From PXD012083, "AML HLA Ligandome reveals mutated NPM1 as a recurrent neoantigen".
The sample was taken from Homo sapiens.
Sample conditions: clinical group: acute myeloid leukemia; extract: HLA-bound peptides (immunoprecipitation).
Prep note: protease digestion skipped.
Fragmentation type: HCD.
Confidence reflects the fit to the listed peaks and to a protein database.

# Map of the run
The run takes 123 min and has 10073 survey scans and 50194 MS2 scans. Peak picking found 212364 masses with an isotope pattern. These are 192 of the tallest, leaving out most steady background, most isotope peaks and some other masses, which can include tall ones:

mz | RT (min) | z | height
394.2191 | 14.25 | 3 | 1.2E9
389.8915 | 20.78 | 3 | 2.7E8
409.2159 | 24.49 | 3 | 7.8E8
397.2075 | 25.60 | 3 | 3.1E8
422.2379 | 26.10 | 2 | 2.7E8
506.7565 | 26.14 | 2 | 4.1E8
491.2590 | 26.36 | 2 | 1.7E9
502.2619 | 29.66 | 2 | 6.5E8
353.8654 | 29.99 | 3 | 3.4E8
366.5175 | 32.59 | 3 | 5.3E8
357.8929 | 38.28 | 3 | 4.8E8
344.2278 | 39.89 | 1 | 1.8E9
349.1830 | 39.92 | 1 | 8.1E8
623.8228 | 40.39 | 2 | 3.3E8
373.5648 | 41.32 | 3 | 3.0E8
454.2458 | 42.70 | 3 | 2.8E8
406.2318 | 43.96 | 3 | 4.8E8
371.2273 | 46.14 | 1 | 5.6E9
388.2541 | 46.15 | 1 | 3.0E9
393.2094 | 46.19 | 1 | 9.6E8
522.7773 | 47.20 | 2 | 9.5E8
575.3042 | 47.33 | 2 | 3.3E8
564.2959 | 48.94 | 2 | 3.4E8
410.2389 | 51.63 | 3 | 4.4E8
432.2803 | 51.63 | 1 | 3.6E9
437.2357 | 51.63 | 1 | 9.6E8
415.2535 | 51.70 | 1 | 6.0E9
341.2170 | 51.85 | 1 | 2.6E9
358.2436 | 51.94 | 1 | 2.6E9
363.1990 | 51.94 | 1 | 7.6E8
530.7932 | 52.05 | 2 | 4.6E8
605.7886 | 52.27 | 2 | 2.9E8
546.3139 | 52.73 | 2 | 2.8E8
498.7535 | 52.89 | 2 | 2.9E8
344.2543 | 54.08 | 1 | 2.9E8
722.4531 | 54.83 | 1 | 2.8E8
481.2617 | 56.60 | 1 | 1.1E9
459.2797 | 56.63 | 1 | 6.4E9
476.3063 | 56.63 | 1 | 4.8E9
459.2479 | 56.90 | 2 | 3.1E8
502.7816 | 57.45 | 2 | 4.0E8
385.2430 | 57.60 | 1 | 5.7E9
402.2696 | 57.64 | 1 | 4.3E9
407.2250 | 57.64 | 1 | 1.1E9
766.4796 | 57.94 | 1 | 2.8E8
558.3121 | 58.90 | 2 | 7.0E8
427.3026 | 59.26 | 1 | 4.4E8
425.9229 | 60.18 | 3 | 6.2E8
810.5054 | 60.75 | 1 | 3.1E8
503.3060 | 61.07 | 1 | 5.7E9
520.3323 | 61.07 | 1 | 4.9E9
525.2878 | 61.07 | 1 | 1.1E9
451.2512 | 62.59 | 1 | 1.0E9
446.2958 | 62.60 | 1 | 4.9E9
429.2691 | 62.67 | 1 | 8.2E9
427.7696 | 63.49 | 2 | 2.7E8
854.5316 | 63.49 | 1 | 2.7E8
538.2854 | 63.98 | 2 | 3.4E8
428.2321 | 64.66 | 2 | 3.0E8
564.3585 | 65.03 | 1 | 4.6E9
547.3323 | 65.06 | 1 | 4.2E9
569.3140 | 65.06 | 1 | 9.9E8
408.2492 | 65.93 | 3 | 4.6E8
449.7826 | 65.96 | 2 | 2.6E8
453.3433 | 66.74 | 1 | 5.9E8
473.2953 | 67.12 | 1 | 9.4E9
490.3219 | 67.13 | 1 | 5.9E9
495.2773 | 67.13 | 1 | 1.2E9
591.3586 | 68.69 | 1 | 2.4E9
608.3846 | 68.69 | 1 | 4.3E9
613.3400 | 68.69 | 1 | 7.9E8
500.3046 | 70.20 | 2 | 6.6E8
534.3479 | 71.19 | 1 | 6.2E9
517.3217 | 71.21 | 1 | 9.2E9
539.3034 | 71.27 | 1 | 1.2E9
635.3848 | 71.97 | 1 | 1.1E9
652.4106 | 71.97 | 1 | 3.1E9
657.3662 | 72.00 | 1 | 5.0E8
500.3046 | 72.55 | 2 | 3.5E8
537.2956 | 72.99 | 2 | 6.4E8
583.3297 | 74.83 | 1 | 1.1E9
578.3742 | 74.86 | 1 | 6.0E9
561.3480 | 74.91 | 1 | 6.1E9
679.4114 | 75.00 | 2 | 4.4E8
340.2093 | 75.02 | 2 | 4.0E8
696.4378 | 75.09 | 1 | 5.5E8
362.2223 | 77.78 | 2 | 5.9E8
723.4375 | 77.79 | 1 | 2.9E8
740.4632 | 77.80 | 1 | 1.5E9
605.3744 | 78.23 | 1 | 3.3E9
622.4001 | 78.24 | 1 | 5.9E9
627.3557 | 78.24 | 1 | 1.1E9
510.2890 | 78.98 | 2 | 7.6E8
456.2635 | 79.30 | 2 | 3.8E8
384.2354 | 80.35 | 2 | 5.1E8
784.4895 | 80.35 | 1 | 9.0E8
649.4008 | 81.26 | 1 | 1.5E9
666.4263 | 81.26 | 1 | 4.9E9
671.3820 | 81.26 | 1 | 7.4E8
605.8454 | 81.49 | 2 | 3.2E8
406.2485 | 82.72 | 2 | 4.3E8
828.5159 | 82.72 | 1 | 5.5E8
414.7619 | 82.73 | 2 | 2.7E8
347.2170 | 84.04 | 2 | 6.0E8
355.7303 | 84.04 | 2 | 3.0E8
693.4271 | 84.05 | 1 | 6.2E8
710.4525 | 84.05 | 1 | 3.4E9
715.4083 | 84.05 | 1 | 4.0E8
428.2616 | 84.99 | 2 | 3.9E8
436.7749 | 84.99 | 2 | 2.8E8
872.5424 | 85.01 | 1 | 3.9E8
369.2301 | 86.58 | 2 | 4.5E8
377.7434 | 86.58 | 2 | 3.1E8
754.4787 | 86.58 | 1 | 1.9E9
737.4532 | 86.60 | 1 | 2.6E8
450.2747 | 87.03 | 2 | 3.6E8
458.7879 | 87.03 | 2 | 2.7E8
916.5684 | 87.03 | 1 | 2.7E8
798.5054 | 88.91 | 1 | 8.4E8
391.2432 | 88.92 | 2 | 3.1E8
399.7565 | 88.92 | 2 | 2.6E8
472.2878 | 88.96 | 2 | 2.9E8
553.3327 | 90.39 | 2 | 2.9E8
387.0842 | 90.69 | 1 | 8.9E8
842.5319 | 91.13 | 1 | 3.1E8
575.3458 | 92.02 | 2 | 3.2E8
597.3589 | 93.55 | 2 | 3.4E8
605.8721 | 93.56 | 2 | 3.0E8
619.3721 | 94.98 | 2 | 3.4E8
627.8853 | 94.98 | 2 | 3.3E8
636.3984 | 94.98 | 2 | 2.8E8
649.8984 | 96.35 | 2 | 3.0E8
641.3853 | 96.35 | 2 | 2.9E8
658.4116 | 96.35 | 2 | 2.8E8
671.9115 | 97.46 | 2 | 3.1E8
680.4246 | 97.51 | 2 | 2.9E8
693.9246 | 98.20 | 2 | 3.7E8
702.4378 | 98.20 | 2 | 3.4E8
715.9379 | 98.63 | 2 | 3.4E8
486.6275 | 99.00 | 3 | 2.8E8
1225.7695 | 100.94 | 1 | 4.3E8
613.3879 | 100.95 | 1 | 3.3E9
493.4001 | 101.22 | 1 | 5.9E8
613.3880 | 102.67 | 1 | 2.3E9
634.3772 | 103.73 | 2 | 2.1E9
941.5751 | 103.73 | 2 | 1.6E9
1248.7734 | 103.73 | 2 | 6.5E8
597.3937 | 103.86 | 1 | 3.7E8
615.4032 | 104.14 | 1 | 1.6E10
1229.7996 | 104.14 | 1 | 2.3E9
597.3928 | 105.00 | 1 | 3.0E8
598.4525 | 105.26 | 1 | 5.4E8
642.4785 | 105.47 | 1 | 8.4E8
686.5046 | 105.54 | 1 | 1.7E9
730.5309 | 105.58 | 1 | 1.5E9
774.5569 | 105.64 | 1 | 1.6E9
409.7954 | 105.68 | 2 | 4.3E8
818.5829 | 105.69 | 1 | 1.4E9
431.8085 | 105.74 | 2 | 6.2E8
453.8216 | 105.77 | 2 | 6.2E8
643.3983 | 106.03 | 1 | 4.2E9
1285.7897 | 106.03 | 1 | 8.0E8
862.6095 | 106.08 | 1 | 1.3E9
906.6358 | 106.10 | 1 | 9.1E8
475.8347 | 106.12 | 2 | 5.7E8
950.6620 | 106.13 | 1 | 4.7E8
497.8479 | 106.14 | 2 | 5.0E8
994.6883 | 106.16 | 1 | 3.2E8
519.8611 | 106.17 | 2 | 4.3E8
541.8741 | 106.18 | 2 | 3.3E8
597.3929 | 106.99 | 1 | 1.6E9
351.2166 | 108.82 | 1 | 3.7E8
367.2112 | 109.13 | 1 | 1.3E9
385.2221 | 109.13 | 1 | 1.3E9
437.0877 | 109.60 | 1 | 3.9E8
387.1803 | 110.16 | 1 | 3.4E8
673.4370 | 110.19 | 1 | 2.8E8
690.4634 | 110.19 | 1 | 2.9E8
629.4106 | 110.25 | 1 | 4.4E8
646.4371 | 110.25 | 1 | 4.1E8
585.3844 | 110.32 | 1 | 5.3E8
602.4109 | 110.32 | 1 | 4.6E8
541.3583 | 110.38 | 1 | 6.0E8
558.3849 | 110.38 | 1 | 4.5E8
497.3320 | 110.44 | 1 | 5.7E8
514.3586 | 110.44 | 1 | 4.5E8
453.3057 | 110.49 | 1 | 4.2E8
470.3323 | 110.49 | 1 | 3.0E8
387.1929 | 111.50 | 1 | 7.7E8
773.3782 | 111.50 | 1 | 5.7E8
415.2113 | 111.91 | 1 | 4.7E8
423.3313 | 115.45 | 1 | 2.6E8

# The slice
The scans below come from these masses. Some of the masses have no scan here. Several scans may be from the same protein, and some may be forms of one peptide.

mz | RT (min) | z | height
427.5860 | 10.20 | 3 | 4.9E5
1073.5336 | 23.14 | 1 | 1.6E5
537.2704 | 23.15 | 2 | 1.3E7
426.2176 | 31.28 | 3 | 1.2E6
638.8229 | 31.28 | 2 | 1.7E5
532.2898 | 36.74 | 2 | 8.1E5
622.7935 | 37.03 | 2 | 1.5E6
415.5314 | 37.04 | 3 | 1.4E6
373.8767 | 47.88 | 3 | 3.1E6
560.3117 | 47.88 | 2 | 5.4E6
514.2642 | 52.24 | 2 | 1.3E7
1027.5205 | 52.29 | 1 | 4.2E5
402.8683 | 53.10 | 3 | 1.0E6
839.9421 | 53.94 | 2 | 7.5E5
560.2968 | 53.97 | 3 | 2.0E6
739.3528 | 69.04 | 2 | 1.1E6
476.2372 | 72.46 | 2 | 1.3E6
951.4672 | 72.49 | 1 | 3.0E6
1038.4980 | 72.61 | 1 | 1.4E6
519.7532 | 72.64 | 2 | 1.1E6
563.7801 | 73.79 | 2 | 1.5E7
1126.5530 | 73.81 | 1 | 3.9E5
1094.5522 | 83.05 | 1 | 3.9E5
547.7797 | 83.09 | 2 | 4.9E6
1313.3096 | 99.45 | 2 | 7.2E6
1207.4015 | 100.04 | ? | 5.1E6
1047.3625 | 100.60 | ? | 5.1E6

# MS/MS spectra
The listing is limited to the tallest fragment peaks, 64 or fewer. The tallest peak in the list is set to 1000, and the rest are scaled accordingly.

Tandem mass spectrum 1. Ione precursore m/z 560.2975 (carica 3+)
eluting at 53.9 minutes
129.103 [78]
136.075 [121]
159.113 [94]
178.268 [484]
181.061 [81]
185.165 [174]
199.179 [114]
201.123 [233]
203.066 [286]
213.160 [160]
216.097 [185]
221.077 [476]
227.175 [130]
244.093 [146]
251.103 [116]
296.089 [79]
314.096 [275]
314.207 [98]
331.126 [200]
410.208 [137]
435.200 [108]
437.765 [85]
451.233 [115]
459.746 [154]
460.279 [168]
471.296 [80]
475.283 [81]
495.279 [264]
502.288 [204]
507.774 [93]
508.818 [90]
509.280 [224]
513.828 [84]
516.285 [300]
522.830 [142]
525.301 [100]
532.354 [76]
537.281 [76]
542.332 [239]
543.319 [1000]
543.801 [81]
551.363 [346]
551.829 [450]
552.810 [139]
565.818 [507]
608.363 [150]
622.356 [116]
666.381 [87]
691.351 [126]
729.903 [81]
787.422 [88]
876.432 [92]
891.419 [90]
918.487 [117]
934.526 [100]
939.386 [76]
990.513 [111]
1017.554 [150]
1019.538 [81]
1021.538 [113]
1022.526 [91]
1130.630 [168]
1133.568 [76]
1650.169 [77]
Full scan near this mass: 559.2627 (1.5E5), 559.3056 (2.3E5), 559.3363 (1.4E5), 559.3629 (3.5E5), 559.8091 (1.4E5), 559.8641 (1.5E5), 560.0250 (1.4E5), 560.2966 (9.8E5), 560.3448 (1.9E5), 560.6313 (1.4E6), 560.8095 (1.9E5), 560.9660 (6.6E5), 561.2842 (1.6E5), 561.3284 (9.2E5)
Peak assignments: 565.818: b_9^2; 221.077: y_2; 203.066: y_2-H2O; 509.280: b_8^2; 331.126: y_3-H2O; 1130.630: b_9; 459.746: b_7^2; 1017.554: b_8; 410.208: b_6^2; 691.351: b_5; 136.075: imm Y; 918.487: b_7; 622.356: b_10^2; 251.103: a_2; 451.233: b_7-NH3^2; 435.200: b_3; 314.207: ILS internal; 787.422: b_13^2; 729.903: b_12^2
Candidates, best first:
1) DYRQKQVVILSQDS - high
Source protein: Uridine-cytidine kinase 2 (UCK2, Q9BZX2)

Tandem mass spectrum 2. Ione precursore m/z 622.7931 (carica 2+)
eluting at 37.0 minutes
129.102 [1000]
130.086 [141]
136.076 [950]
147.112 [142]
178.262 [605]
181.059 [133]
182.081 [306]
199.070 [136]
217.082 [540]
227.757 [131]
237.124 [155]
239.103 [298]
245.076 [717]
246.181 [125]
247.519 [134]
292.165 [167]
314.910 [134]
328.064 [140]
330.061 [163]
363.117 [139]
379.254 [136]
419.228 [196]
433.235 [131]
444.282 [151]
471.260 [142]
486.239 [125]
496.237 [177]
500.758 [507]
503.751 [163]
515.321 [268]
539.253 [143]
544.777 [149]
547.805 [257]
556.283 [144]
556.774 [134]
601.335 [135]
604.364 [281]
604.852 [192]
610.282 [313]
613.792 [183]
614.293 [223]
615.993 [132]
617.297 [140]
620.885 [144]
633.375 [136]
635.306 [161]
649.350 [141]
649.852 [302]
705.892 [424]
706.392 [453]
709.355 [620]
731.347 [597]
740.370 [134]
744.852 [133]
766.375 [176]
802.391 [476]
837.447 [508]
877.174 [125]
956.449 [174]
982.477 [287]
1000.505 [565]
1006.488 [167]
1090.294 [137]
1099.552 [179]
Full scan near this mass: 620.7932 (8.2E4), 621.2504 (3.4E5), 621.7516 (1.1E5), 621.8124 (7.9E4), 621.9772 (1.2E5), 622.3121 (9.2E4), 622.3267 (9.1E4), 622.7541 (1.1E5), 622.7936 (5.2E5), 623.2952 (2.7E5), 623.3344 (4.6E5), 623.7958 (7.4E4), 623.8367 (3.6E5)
Peak assignments: 136.076: imm Y; 245.076: b_2; 709.355: y_6; 731.347: b_6-H2O; 1000.505: y_8; 217.082: a_2; 837.447: y_7; 500.758: y_8^2; 610.282: y_5; 182.081: y_1; 239.103: y_2; 614.293: precursor-H2O^2 13C; 419.228: y_7^2; 613.792: precursor-H2O^2; 496.237: y_4; 1006.488: b_8; 292.165: YK internal; 503.751: b_8^2; 635.306: b_5; 556.283: y_9-H2O^2; 471.260: VNKE internal; 617.297: b_5-H2O; 556.774: y_9-NH3^2
Candidates, best first:
1) DEYKVNKEGY - high
Source protein: Zinc finger protein 254 (ZNF254, O75437)

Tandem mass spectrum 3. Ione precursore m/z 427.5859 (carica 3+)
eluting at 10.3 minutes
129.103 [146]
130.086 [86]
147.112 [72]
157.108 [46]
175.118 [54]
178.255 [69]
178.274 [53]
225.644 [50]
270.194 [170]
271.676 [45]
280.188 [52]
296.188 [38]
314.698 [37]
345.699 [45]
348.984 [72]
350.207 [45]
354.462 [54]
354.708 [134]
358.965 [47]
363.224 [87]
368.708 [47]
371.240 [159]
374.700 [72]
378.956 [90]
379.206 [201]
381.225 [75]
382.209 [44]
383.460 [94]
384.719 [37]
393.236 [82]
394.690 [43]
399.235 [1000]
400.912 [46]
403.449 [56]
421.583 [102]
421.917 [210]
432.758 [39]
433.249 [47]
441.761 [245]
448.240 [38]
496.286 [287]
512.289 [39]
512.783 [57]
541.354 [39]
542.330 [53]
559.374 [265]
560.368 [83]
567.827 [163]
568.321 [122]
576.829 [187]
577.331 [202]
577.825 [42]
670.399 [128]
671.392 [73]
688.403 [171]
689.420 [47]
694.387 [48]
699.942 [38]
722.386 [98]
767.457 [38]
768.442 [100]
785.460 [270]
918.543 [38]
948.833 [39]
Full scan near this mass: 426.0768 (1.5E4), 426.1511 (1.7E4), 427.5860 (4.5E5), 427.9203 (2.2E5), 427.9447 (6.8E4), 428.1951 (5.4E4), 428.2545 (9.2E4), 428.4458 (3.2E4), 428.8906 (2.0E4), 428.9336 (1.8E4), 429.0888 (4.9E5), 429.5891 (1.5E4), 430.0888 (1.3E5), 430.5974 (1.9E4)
Peak assignments: 399.235: b_3; 496.286: b_4; 785.460: y_6; 559.374: y_4; 441.761: y_7^2; 421.917: precursor-NH3^3; 688.403: y_5; 270.194: b_2; 567.827: b_9^2; 371.240: a_3; 129.103: y_1-H2O; 670.399: y_5-H2O; 421.583: precursor-H2O^3; 768.442: y_6-NH3; 722.386: b_6; 130.086: y_1-NH3; 393.236: y_6^2; 381.225: b_3-H2O; 671.392: y_5-NH3; 147.112: y_1; 280.188: y_4^2; 694.387: a_6; 433.249: y_7-NH3^2; 271.676: y_4-NH3^2; 382.209: b_3-NH3; 541.354: y_4-H2O; 432.758: y_7-H2O^2; 767.457: y_6-H2O; 384.719: y_6-NH3^2
Candidates, best first:
1) RLEPPEQRKK - high
Source protein: Serine/threonine-protein kinase PLK3 (PLK3, Q9H4B4)

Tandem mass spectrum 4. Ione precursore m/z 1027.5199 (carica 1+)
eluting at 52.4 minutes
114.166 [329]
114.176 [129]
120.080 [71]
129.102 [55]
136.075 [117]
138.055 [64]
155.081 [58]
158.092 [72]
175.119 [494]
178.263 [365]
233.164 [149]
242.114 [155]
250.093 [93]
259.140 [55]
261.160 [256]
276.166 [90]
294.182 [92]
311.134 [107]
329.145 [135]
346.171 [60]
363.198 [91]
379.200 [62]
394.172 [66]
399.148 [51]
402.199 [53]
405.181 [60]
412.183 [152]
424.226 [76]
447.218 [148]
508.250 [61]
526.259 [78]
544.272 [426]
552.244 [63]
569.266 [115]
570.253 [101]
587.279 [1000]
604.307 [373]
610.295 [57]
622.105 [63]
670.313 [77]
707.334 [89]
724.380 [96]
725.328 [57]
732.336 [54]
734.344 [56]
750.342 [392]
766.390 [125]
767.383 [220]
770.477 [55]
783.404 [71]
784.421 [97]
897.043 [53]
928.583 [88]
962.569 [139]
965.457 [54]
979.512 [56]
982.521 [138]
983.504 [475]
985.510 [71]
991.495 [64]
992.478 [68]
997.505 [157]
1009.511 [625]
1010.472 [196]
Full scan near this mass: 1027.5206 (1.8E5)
Peak assignments: 587.279: y_6-NH3; 1009.511: precursor-H2O; 175.119: y_1; 750.342: y_7-NH3; 604.307: y_6; 261.160: b_2; 767.383: y_7; 242.114: PGS internal; 233.164: a_2; 329.145: PGSS internal; 136.075: imm Y; 363.198: y_3; 276.166: y_2; 424.226: b_3; 120.080: imm F; 405.181: YPGS internal; 155.081: PG internal; 734.344: b_7-H2O
Candidates, best first:
1) FLYPGSSTR - high
Source protein: Denticleless protein homolog (DTL, Q9NZJ0)

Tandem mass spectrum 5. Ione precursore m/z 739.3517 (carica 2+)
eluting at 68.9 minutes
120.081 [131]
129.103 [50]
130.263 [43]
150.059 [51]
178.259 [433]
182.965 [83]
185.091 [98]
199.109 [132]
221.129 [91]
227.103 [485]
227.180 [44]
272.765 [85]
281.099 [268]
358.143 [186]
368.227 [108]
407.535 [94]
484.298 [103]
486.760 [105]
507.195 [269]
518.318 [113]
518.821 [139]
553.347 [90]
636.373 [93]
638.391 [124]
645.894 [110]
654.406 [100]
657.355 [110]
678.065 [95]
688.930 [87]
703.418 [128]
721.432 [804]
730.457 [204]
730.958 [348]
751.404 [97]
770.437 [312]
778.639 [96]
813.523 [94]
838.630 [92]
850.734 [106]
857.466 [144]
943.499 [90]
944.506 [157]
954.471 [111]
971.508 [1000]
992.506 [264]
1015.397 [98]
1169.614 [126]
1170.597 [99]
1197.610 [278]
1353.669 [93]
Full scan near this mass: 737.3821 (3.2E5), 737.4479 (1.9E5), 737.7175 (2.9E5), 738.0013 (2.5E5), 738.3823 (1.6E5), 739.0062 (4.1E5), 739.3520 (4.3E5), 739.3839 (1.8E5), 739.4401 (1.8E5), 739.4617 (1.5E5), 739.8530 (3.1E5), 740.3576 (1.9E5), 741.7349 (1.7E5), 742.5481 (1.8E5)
Peak assignments: 971.508: b_8; 770.437: b_6; 1197.610: b_10; 507.195: y_4; 281.099: y_2; 358.143: PEM internal; 857.466: b_7; 1169.614: a_10; 954.471: b_8-NH3; 657.355: b_5; 150.059: y_1
Candidates, best first:
1) MQRQLLSNPEMM - high
Source protein: Ubiquilin-1 (UBQLN1, Q9UMX0)

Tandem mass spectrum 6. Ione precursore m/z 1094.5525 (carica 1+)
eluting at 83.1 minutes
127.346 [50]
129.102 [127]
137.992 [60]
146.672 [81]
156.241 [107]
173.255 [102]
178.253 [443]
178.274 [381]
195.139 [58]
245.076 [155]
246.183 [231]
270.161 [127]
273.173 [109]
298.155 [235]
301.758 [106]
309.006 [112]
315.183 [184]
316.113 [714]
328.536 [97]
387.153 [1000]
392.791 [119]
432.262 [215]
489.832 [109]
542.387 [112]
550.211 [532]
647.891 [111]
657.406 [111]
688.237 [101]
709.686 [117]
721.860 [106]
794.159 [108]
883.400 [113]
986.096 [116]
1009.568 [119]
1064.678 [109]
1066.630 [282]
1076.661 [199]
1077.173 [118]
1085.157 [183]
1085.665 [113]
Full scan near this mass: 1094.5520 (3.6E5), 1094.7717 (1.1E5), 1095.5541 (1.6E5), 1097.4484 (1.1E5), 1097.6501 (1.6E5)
Peak assignments: 387.153: b_4; 316.113: b_3; 550.211: b_5; 246.183: y_2; 432.262: y_3; 245.076: b_2
Candidates, best first:
1) DEAAYIWKV - high
Source protein: Denticleless protein homolog (DTL, Q9NZJ0)

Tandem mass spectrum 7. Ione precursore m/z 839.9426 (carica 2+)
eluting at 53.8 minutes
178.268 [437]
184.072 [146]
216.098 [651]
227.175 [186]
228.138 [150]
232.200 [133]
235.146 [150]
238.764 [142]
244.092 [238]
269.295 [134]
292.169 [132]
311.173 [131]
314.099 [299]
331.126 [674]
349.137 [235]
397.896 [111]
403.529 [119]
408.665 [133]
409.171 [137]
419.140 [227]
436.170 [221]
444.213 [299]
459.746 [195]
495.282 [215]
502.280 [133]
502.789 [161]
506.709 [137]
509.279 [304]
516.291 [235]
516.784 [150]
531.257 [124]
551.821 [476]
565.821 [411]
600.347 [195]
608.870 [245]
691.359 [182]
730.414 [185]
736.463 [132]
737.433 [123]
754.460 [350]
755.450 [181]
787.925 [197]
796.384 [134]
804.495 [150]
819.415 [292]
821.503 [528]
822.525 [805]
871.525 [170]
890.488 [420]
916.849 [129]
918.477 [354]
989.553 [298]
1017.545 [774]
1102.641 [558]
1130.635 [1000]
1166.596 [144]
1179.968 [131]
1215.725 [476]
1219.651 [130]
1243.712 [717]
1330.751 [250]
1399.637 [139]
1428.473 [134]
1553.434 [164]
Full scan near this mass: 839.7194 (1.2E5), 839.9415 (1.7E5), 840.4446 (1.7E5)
Same neutral mass as scan 1, in a different charge state and at about the same time. The peaks in common include scan 1's b_5, b_7, b_7^2, b_8, b_8^2, b_9 and b_9^2.
Peak assignments: 1130.635: b_9; 1017.545: b_8; 1243.712: b_10; 331.126: y_3-H2O; 1102.641: a_9; 1215.725: a_10; 890.488: a_7; 565.821: b_9^2; 918.477: b_7; 509.279: b_8^2; 444.213: LSQD internal; 989.553: a_8; 819.415: b_6; 1330.751: b_11; 349.137: y_3; 419.140: y_4-NH3; 436.170: y_4; 459.746: b_7^2; 691.359: b_5
Candidates, best first:
1) DYRQKQVVILSQDS - high
Source protein: Uridine-cytidine kinase 2 (UCK2, Q9BZX2)

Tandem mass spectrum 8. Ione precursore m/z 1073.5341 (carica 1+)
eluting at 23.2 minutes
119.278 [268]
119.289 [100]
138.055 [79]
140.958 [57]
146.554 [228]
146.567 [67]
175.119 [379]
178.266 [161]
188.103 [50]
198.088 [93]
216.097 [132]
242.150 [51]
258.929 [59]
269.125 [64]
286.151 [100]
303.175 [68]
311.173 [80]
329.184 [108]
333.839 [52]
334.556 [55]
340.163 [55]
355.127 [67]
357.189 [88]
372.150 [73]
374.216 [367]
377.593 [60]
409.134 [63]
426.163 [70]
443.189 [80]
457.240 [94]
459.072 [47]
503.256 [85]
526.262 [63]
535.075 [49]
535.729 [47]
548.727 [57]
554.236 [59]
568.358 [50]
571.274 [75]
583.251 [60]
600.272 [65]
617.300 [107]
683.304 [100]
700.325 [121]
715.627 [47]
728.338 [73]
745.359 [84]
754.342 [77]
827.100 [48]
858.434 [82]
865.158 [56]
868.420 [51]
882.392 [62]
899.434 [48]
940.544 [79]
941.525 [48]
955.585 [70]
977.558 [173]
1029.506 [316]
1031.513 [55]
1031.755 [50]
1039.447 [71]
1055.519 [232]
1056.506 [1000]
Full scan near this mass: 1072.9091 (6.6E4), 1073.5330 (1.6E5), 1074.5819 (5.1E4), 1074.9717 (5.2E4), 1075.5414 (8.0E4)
Peak assignments: 1056.506: precursor-NH3; 175.119: y_1; 374.216: y_3; 1055.519: precursor-H2O; 216.097: b_2; 700.325: b_6; 329.184: b_3; 617.300: y_5; 683.304: b_6-NH3; 457.240: b_4; 503.256: y_4; 745.359: y_6; 858.434: y_7; 443.189: QNEA internal; 754.342: b_7-NH3; 571.274: b_5; 728.338: y_6-NH3; 372.150: QNE internal; 303.175: y_2; 600.272: y_5-NH3; 882.392: b_8-NH3; 242.150: IQ internal; 188.103: a_2; 899.434: b_8
Candidates, best first:
1) NTIQNEAQR - high
Source protein: Centrosomal protein 15 (CEP15, Q9HBI5)

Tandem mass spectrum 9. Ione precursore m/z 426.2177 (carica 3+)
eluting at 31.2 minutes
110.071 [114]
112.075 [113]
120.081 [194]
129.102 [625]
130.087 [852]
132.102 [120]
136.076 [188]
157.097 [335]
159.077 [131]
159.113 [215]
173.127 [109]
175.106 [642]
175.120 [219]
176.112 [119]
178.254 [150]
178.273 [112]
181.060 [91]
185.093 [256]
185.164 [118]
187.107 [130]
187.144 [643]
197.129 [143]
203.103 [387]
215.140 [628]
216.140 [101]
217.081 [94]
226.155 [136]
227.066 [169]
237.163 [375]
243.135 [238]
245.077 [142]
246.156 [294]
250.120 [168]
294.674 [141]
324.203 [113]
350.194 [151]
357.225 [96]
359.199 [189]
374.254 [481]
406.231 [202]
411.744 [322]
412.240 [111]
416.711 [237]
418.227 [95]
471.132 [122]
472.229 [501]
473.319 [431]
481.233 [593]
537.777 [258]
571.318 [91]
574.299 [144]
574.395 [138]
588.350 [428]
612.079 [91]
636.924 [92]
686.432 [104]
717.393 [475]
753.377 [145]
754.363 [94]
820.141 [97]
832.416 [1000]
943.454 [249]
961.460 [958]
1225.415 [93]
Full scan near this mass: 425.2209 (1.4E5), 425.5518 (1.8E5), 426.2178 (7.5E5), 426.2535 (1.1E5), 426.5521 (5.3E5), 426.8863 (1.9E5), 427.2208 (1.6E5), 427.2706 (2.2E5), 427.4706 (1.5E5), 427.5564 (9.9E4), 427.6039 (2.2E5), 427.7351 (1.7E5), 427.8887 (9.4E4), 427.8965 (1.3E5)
Peak assignments: 832.416: y_7; 961.460: y_8; 187.144: TI-CO internal; 175.106: a_2; 215.140: TI internal; 481.233: y_8^2; 472.229: y_8-H2O^2; 374.254: y_3; 717.393: y_6; 473.319: y_4; 588.350: y_5; 203.103: b_2; 237.163: y_4^2; 246.156: y_2; 537.777: y_9^2; 185.093: b_2-H2O; 943.454: y_8-H2O; 243.135: IE internal; 416.711: y_7^2; 175.120: y_1; 359.199: y_6^2; 227.066: ED-H2O internal; 350.194: y_6-H2O^2; 197.129: TI-H2O internal; 245.077: ED internal; 294.674: y_5^2; 357.225: y_3-NH3; 217.081: ED-CO internal; 571.318: y_5-NH3
Candidates, best first:
1) TTIEDEDVKAR - high
Source protein: Calcium/calmodulin-dependent protein kinase type II subunit delta (CAMK2D, Q13557)

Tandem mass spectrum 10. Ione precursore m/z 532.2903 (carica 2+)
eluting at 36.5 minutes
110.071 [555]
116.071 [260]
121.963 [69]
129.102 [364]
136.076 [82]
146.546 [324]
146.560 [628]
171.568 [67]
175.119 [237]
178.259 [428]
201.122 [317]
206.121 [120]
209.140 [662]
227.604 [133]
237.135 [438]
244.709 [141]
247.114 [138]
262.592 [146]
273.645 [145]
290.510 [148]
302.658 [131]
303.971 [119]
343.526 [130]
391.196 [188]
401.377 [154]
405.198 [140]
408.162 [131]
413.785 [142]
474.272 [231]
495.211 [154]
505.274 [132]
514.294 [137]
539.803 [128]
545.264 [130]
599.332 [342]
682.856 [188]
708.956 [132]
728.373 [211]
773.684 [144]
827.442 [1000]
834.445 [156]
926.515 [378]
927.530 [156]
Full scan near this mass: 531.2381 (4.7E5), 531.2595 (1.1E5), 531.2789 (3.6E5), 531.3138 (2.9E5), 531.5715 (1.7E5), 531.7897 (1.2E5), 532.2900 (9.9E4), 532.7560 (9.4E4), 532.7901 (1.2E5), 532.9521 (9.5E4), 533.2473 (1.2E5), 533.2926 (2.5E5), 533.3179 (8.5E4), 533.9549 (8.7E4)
Peak assignments: 827.442: y_7; 209.140: a_2; 110.071: imm H; 237.135: b_2; 926.515: y_8; 599.332: y_5; 175.119: y_1; 728.373: y_6
Candidates, best first:
1) HVVEPMPVR - high
Source protein: Transmembrane protein 9B (TMEM9B, Q9NQ34)

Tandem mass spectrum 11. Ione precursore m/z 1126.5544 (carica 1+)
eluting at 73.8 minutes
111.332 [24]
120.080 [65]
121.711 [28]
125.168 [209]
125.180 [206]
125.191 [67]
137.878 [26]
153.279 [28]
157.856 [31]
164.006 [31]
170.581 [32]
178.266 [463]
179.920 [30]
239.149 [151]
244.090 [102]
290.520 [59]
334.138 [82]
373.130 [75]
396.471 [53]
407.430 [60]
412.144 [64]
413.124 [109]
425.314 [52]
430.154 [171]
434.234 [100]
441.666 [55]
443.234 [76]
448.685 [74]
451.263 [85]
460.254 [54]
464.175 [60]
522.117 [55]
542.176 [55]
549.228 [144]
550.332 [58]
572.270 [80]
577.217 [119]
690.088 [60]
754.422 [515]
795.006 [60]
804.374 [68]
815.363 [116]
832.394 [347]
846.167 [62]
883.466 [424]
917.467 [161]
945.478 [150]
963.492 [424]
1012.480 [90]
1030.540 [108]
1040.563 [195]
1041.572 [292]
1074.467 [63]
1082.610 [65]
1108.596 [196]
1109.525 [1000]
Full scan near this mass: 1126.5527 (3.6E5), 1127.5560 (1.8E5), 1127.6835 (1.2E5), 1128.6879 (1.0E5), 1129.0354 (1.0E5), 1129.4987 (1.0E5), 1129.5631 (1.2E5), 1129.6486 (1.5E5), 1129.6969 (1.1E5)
Peak assignments: 1109.525: precursor-NH3; 754.422: y_6; 883.466: y_7; 832.394: b_7; 430.154: b_4; 945.478: b_8; 549.228: a_5; 577.217: b_5; 815.363: b_7-NH3; 413.124: b_4-NH3; 244.090: b_2; 451.263: y_3; 334.138: EGF internal; 373.130: b_3; 120.080: imm F; 412.144: b_4-H2O; 550.332: y_4
Candidates, best first:
1) NEEGFVRLY - high
Source protein: Denticleless protein homolog (DTL, Q9NZJ0)

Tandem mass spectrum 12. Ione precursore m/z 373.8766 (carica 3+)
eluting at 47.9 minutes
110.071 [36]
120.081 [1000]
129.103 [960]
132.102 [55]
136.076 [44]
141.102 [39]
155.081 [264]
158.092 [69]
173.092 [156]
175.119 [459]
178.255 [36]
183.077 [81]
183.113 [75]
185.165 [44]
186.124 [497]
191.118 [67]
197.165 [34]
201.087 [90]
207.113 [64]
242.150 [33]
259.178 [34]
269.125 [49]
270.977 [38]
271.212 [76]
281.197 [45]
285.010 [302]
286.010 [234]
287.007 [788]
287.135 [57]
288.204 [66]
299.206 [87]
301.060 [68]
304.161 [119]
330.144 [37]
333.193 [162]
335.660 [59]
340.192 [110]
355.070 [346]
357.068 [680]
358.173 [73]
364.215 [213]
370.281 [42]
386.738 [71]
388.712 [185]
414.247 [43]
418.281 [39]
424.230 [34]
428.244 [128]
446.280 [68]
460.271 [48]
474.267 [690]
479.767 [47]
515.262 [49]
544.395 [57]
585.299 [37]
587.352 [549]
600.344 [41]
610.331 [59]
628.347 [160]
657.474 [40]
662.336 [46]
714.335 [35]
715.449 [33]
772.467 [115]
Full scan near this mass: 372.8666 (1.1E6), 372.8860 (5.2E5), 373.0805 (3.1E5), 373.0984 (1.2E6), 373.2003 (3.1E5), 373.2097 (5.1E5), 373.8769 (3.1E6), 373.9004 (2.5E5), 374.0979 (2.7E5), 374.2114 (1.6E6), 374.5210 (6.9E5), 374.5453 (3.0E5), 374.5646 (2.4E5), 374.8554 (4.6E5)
Peak assignments: 120.081: imm F; 474.267: y_4; 587.352: y_5; 175.119: y_1; 333.193: FGK internal; 628.347: b_6-H2O; 173.092: a_2; 304.161: y_2; 772.467: y_7; 201.087: b_2; 299.206: GKI internal; 183.077: b_2-H2O; 358.173: y_3-NH3; 386.738: y_7^2; 158.092: y_1-NH3; 287.135: y_2-NH3; 515.262: b_5-H2O; 460.271: y_8^2; 330.144: b_3-H2O; 715.449: y_6
Candidates, best first:
1) EAFGKIVAER - high
Source protein: Transcription intermediary factor 1-beta (TRIM28, Q13263)

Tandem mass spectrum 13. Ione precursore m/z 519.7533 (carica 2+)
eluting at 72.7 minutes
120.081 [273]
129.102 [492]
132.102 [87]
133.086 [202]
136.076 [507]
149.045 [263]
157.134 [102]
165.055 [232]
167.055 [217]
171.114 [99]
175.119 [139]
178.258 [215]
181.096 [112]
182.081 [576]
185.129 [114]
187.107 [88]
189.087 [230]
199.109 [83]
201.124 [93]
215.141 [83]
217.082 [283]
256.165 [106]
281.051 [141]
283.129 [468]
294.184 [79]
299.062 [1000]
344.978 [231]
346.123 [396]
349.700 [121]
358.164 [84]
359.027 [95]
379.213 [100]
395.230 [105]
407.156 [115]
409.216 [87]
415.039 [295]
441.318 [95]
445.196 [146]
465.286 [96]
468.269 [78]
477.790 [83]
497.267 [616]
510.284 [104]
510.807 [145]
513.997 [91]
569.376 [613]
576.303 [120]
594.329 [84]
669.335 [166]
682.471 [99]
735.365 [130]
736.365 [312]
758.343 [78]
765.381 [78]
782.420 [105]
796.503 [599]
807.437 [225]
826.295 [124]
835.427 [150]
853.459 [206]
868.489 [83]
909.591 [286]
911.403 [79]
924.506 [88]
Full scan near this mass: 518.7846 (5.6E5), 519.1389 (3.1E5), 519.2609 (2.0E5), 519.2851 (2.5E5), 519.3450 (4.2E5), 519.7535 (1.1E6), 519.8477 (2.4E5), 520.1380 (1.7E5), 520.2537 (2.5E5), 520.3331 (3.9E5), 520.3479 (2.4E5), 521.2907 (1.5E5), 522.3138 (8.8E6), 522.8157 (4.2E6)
Peak assignments: 497.267: y_4; 182.081: y_1; 136.076: imm Y; 283.129: y_2; 346.123: b_3; 217.082: b_2; 189.087: a_2; 445.196: b_4; 576.303: y_5-H2O; 358.164: EEV internal
Candidates, best first:
1) SEEVPTLTY - high
Source protein: Leucine-zipper-like transcriptional regulator 1 (LZTR1, Q8N653)

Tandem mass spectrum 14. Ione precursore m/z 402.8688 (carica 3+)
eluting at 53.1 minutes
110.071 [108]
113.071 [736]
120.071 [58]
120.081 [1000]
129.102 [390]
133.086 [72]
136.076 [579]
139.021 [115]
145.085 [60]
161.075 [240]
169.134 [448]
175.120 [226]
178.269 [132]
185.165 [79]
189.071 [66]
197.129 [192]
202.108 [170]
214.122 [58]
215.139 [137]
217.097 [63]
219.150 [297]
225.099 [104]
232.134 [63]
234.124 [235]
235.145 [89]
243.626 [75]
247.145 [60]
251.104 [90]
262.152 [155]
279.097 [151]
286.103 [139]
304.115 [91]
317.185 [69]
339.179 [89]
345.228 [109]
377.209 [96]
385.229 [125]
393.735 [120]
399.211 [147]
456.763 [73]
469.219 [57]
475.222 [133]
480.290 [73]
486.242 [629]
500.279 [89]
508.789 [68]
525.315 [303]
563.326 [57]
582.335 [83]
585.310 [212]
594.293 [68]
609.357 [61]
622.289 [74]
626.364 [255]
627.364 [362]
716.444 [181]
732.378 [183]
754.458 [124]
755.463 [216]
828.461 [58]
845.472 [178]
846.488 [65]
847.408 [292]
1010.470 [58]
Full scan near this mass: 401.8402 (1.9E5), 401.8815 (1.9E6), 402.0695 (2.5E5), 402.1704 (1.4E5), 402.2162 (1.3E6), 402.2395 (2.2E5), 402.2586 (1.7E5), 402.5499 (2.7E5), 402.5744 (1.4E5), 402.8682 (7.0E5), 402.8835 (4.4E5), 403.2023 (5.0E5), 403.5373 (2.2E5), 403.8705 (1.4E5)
Peak assignments: 120.081: imm F; 486.242: y_4; 136.076: imm Y; 169.134: a_2; 219.150: FV-CO internal; 847.408: y_7; 175.120: y_1; 585.310: y_5; 197.129: b_2; 732.378: y_6; 262.152: y_2; 279.097: YD internal; 399.211: y_3; 475.222: b_4; 110.071: imm H; 225.099: SH internal; 251.104: YD-CO internal; 243.626: y_4^2; 622.289: b_5; 594.293: a_5; 247.145: FV internal; 1010.470: y_8; 469.219: y_4-NH3
Candidates, best first:
1) PVYDFVSHSR - high
Source protein: Uridine-cytidine kinase 2 (UCK2, Q9BZX2)

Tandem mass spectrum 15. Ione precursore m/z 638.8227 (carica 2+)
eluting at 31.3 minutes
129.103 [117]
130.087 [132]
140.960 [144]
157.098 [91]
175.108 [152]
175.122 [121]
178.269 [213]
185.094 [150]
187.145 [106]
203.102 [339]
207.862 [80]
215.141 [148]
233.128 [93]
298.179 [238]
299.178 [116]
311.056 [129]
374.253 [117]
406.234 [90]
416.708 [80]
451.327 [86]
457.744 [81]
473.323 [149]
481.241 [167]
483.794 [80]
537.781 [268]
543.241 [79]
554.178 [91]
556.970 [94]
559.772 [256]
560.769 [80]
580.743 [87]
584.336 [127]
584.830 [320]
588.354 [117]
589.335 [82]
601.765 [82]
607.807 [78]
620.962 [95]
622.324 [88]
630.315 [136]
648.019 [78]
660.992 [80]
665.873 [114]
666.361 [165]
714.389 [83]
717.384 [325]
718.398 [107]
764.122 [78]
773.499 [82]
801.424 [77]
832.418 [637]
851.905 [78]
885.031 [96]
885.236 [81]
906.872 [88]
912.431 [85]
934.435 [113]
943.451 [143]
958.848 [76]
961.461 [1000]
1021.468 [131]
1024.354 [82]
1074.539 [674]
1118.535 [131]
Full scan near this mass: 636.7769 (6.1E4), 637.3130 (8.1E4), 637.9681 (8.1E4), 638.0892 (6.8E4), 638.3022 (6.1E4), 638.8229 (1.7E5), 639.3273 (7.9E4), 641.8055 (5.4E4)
Same neutral mass as scan 9, in a different charge state and at about the same time. The peaks in common include that scan's y_4, y_5, y_6, y_7, y_7^2, y_8, y_8^2 and y_9^2.
Peak assignments: 961.461: y_8; 1074.539: y_9; 832.418: y_7; 203.102: b_2; 717.384: y_6; 537.781: y_9^2; 298.179: b_3-H2O; 481.241: y_8^2; 175.108: a_2; 185.094: b_2-H2O; 473.323: y_4; 215.141: TI internal; 943.451: y_8-H2O; 630.315: precursor-NH3^2; 175.122: y_1; 374.253: y_3; 588.354: y_5; 187.145: TI-CO internal; 416.708: y_7^2
Candidates, best first:
1) TTIEDEDVKAR - high
Source protein: Calcium/calmodulin-dependent protein kinase type II subunit delta (CAMK2D, Q13557)

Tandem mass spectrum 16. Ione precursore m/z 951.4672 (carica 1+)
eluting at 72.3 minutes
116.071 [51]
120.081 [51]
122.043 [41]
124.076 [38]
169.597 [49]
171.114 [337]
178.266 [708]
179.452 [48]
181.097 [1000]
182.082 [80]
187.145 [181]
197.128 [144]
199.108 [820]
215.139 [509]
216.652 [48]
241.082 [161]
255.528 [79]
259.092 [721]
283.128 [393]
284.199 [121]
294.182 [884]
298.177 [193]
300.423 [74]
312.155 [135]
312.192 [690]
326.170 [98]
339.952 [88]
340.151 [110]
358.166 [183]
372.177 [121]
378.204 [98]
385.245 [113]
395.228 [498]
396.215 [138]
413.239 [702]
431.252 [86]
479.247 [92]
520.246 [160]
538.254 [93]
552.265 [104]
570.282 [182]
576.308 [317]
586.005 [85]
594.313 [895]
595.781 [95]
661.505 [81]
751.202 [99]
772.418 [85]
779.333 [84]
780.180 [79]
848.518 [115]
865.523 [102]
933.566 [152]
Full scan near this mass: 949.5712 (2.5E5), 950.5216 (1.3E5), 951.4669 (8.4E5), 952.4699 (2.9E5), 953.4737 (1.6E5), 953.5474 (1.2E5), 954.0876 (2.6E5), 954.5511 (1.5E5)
Against scan 13, this peptide measures about 87.03 Da lighter. Shared peaks include that scan's y_1 and y_2. Moved by the same mass: scan 13's b_3 to 259.092 (b_2 here), b_4 to 358.166 (b_3 here).
Peak assignments: 594.313: y_5; 294.182: PTL-H2O internal; 259.092: b_2; 413.239: PTLT internal; 312.192: PTL internal; 283.128: y_2; 576.308: y_5-H2O; 298.177: VPT internal; 358.166: b_3; 396.215: y_3; 326.170: EVP internal; 378.204: y_3-H2O; 538.254: b_5-H2O; 479.247: y_4-H2O; 182.082: y_1
Candidates, best first:
1) EEVPTLTY - high
Source protein: Leucine-zipper-like transcriptional regulator 1 (LZTR1, Q8N653)

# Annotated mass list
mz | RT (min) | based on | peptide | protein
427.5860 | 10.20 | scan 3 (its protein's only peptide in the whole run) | RLEPPEQRKK | PLK3 (rests on one peptide)
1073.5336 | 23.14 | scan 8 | NTIQNEAQR | CEP15
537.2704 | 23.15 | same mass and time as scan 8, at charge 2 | NTIQNEAQR | CEP15
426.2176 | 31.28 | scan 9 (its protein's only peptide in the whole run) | TTIEDEDVKAR | CAMK2D (rests on one peptide)
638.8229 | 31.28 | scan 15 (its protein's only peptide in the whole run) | TTIEDEDVKAR | CAMK2D (rests on one peptide)
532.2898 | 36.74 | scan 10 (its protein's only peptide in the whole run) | HVVEPMPVR | TMEM9B (rests on one peptide)
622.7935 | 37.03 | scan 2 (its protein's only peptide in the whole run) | DEYKVNKEGY | ZNF254 (rests on one peptide)
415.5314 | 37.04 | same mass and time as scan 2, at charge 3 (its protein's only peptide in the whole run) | DEYKVNKEGY | ZNF254 (rests on one peptide)
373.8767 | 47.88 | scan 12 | EAFGKIVAER | TRIM28
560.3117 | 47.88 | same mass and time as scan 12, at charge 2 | EAFGKIVAER | TRIM28
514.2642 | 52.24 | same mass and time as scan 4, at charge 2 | FLYPGSSTR | DTL
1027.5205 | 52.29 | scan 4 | FLYPGSSTR | DTL
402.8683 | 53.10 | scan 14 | PVYDFVSHSR | UCK2
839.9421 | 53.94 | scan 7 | DYRQKQVVILSQDS | UCK2
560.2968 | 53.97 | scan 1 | DYRQKQVVILSQDS | UCK2
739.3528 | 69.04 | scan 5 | MQRQLLSNPEMM | UBQLN1
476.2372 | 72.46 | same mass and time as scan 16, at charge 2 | EEVPTLTY | LZTR1
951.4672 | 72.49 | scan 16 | EEVPTLTY | LZTR1
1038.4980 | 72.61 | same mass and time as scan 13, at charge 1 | SEEVPTLTY | LZTR1
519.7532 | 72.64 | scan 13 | SEEVPTLTY | LZTR1
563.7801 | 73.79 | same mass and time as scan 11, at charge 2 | NEEGFVRLY | DTL
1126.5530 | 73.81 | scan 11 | NEEGFVRLY | DTL
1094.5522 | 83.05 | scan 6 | DEAAYIWKV | DTL
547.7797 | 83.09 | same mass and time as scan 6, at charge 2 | DEAAYIWKV | DTL
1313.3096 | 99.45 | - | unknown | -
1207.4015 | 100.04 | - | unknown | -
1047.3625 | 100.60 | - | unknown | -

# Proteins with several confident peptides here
- Scans 1, 7 and 14: 2 peptides of Uridine-cytidine kinase 2 (UCK2, Q9BZX2). These scans cover residues 50-63 and 110-119 of its 261 residues.
- Scans 4, 6 and 11: 3 peptides of Denticleless protein homolog (DTL, Q9NZJ0). These scans cover residues 71-79, 262-270 and 338-346 of its 730 residues.
- Scans 13 and 16: 2 peptides of Leucine-zipper-like transcriptional regulator 1 (LZTR1, Q8N653). These scans cover residues 344-352 of its 840 residues.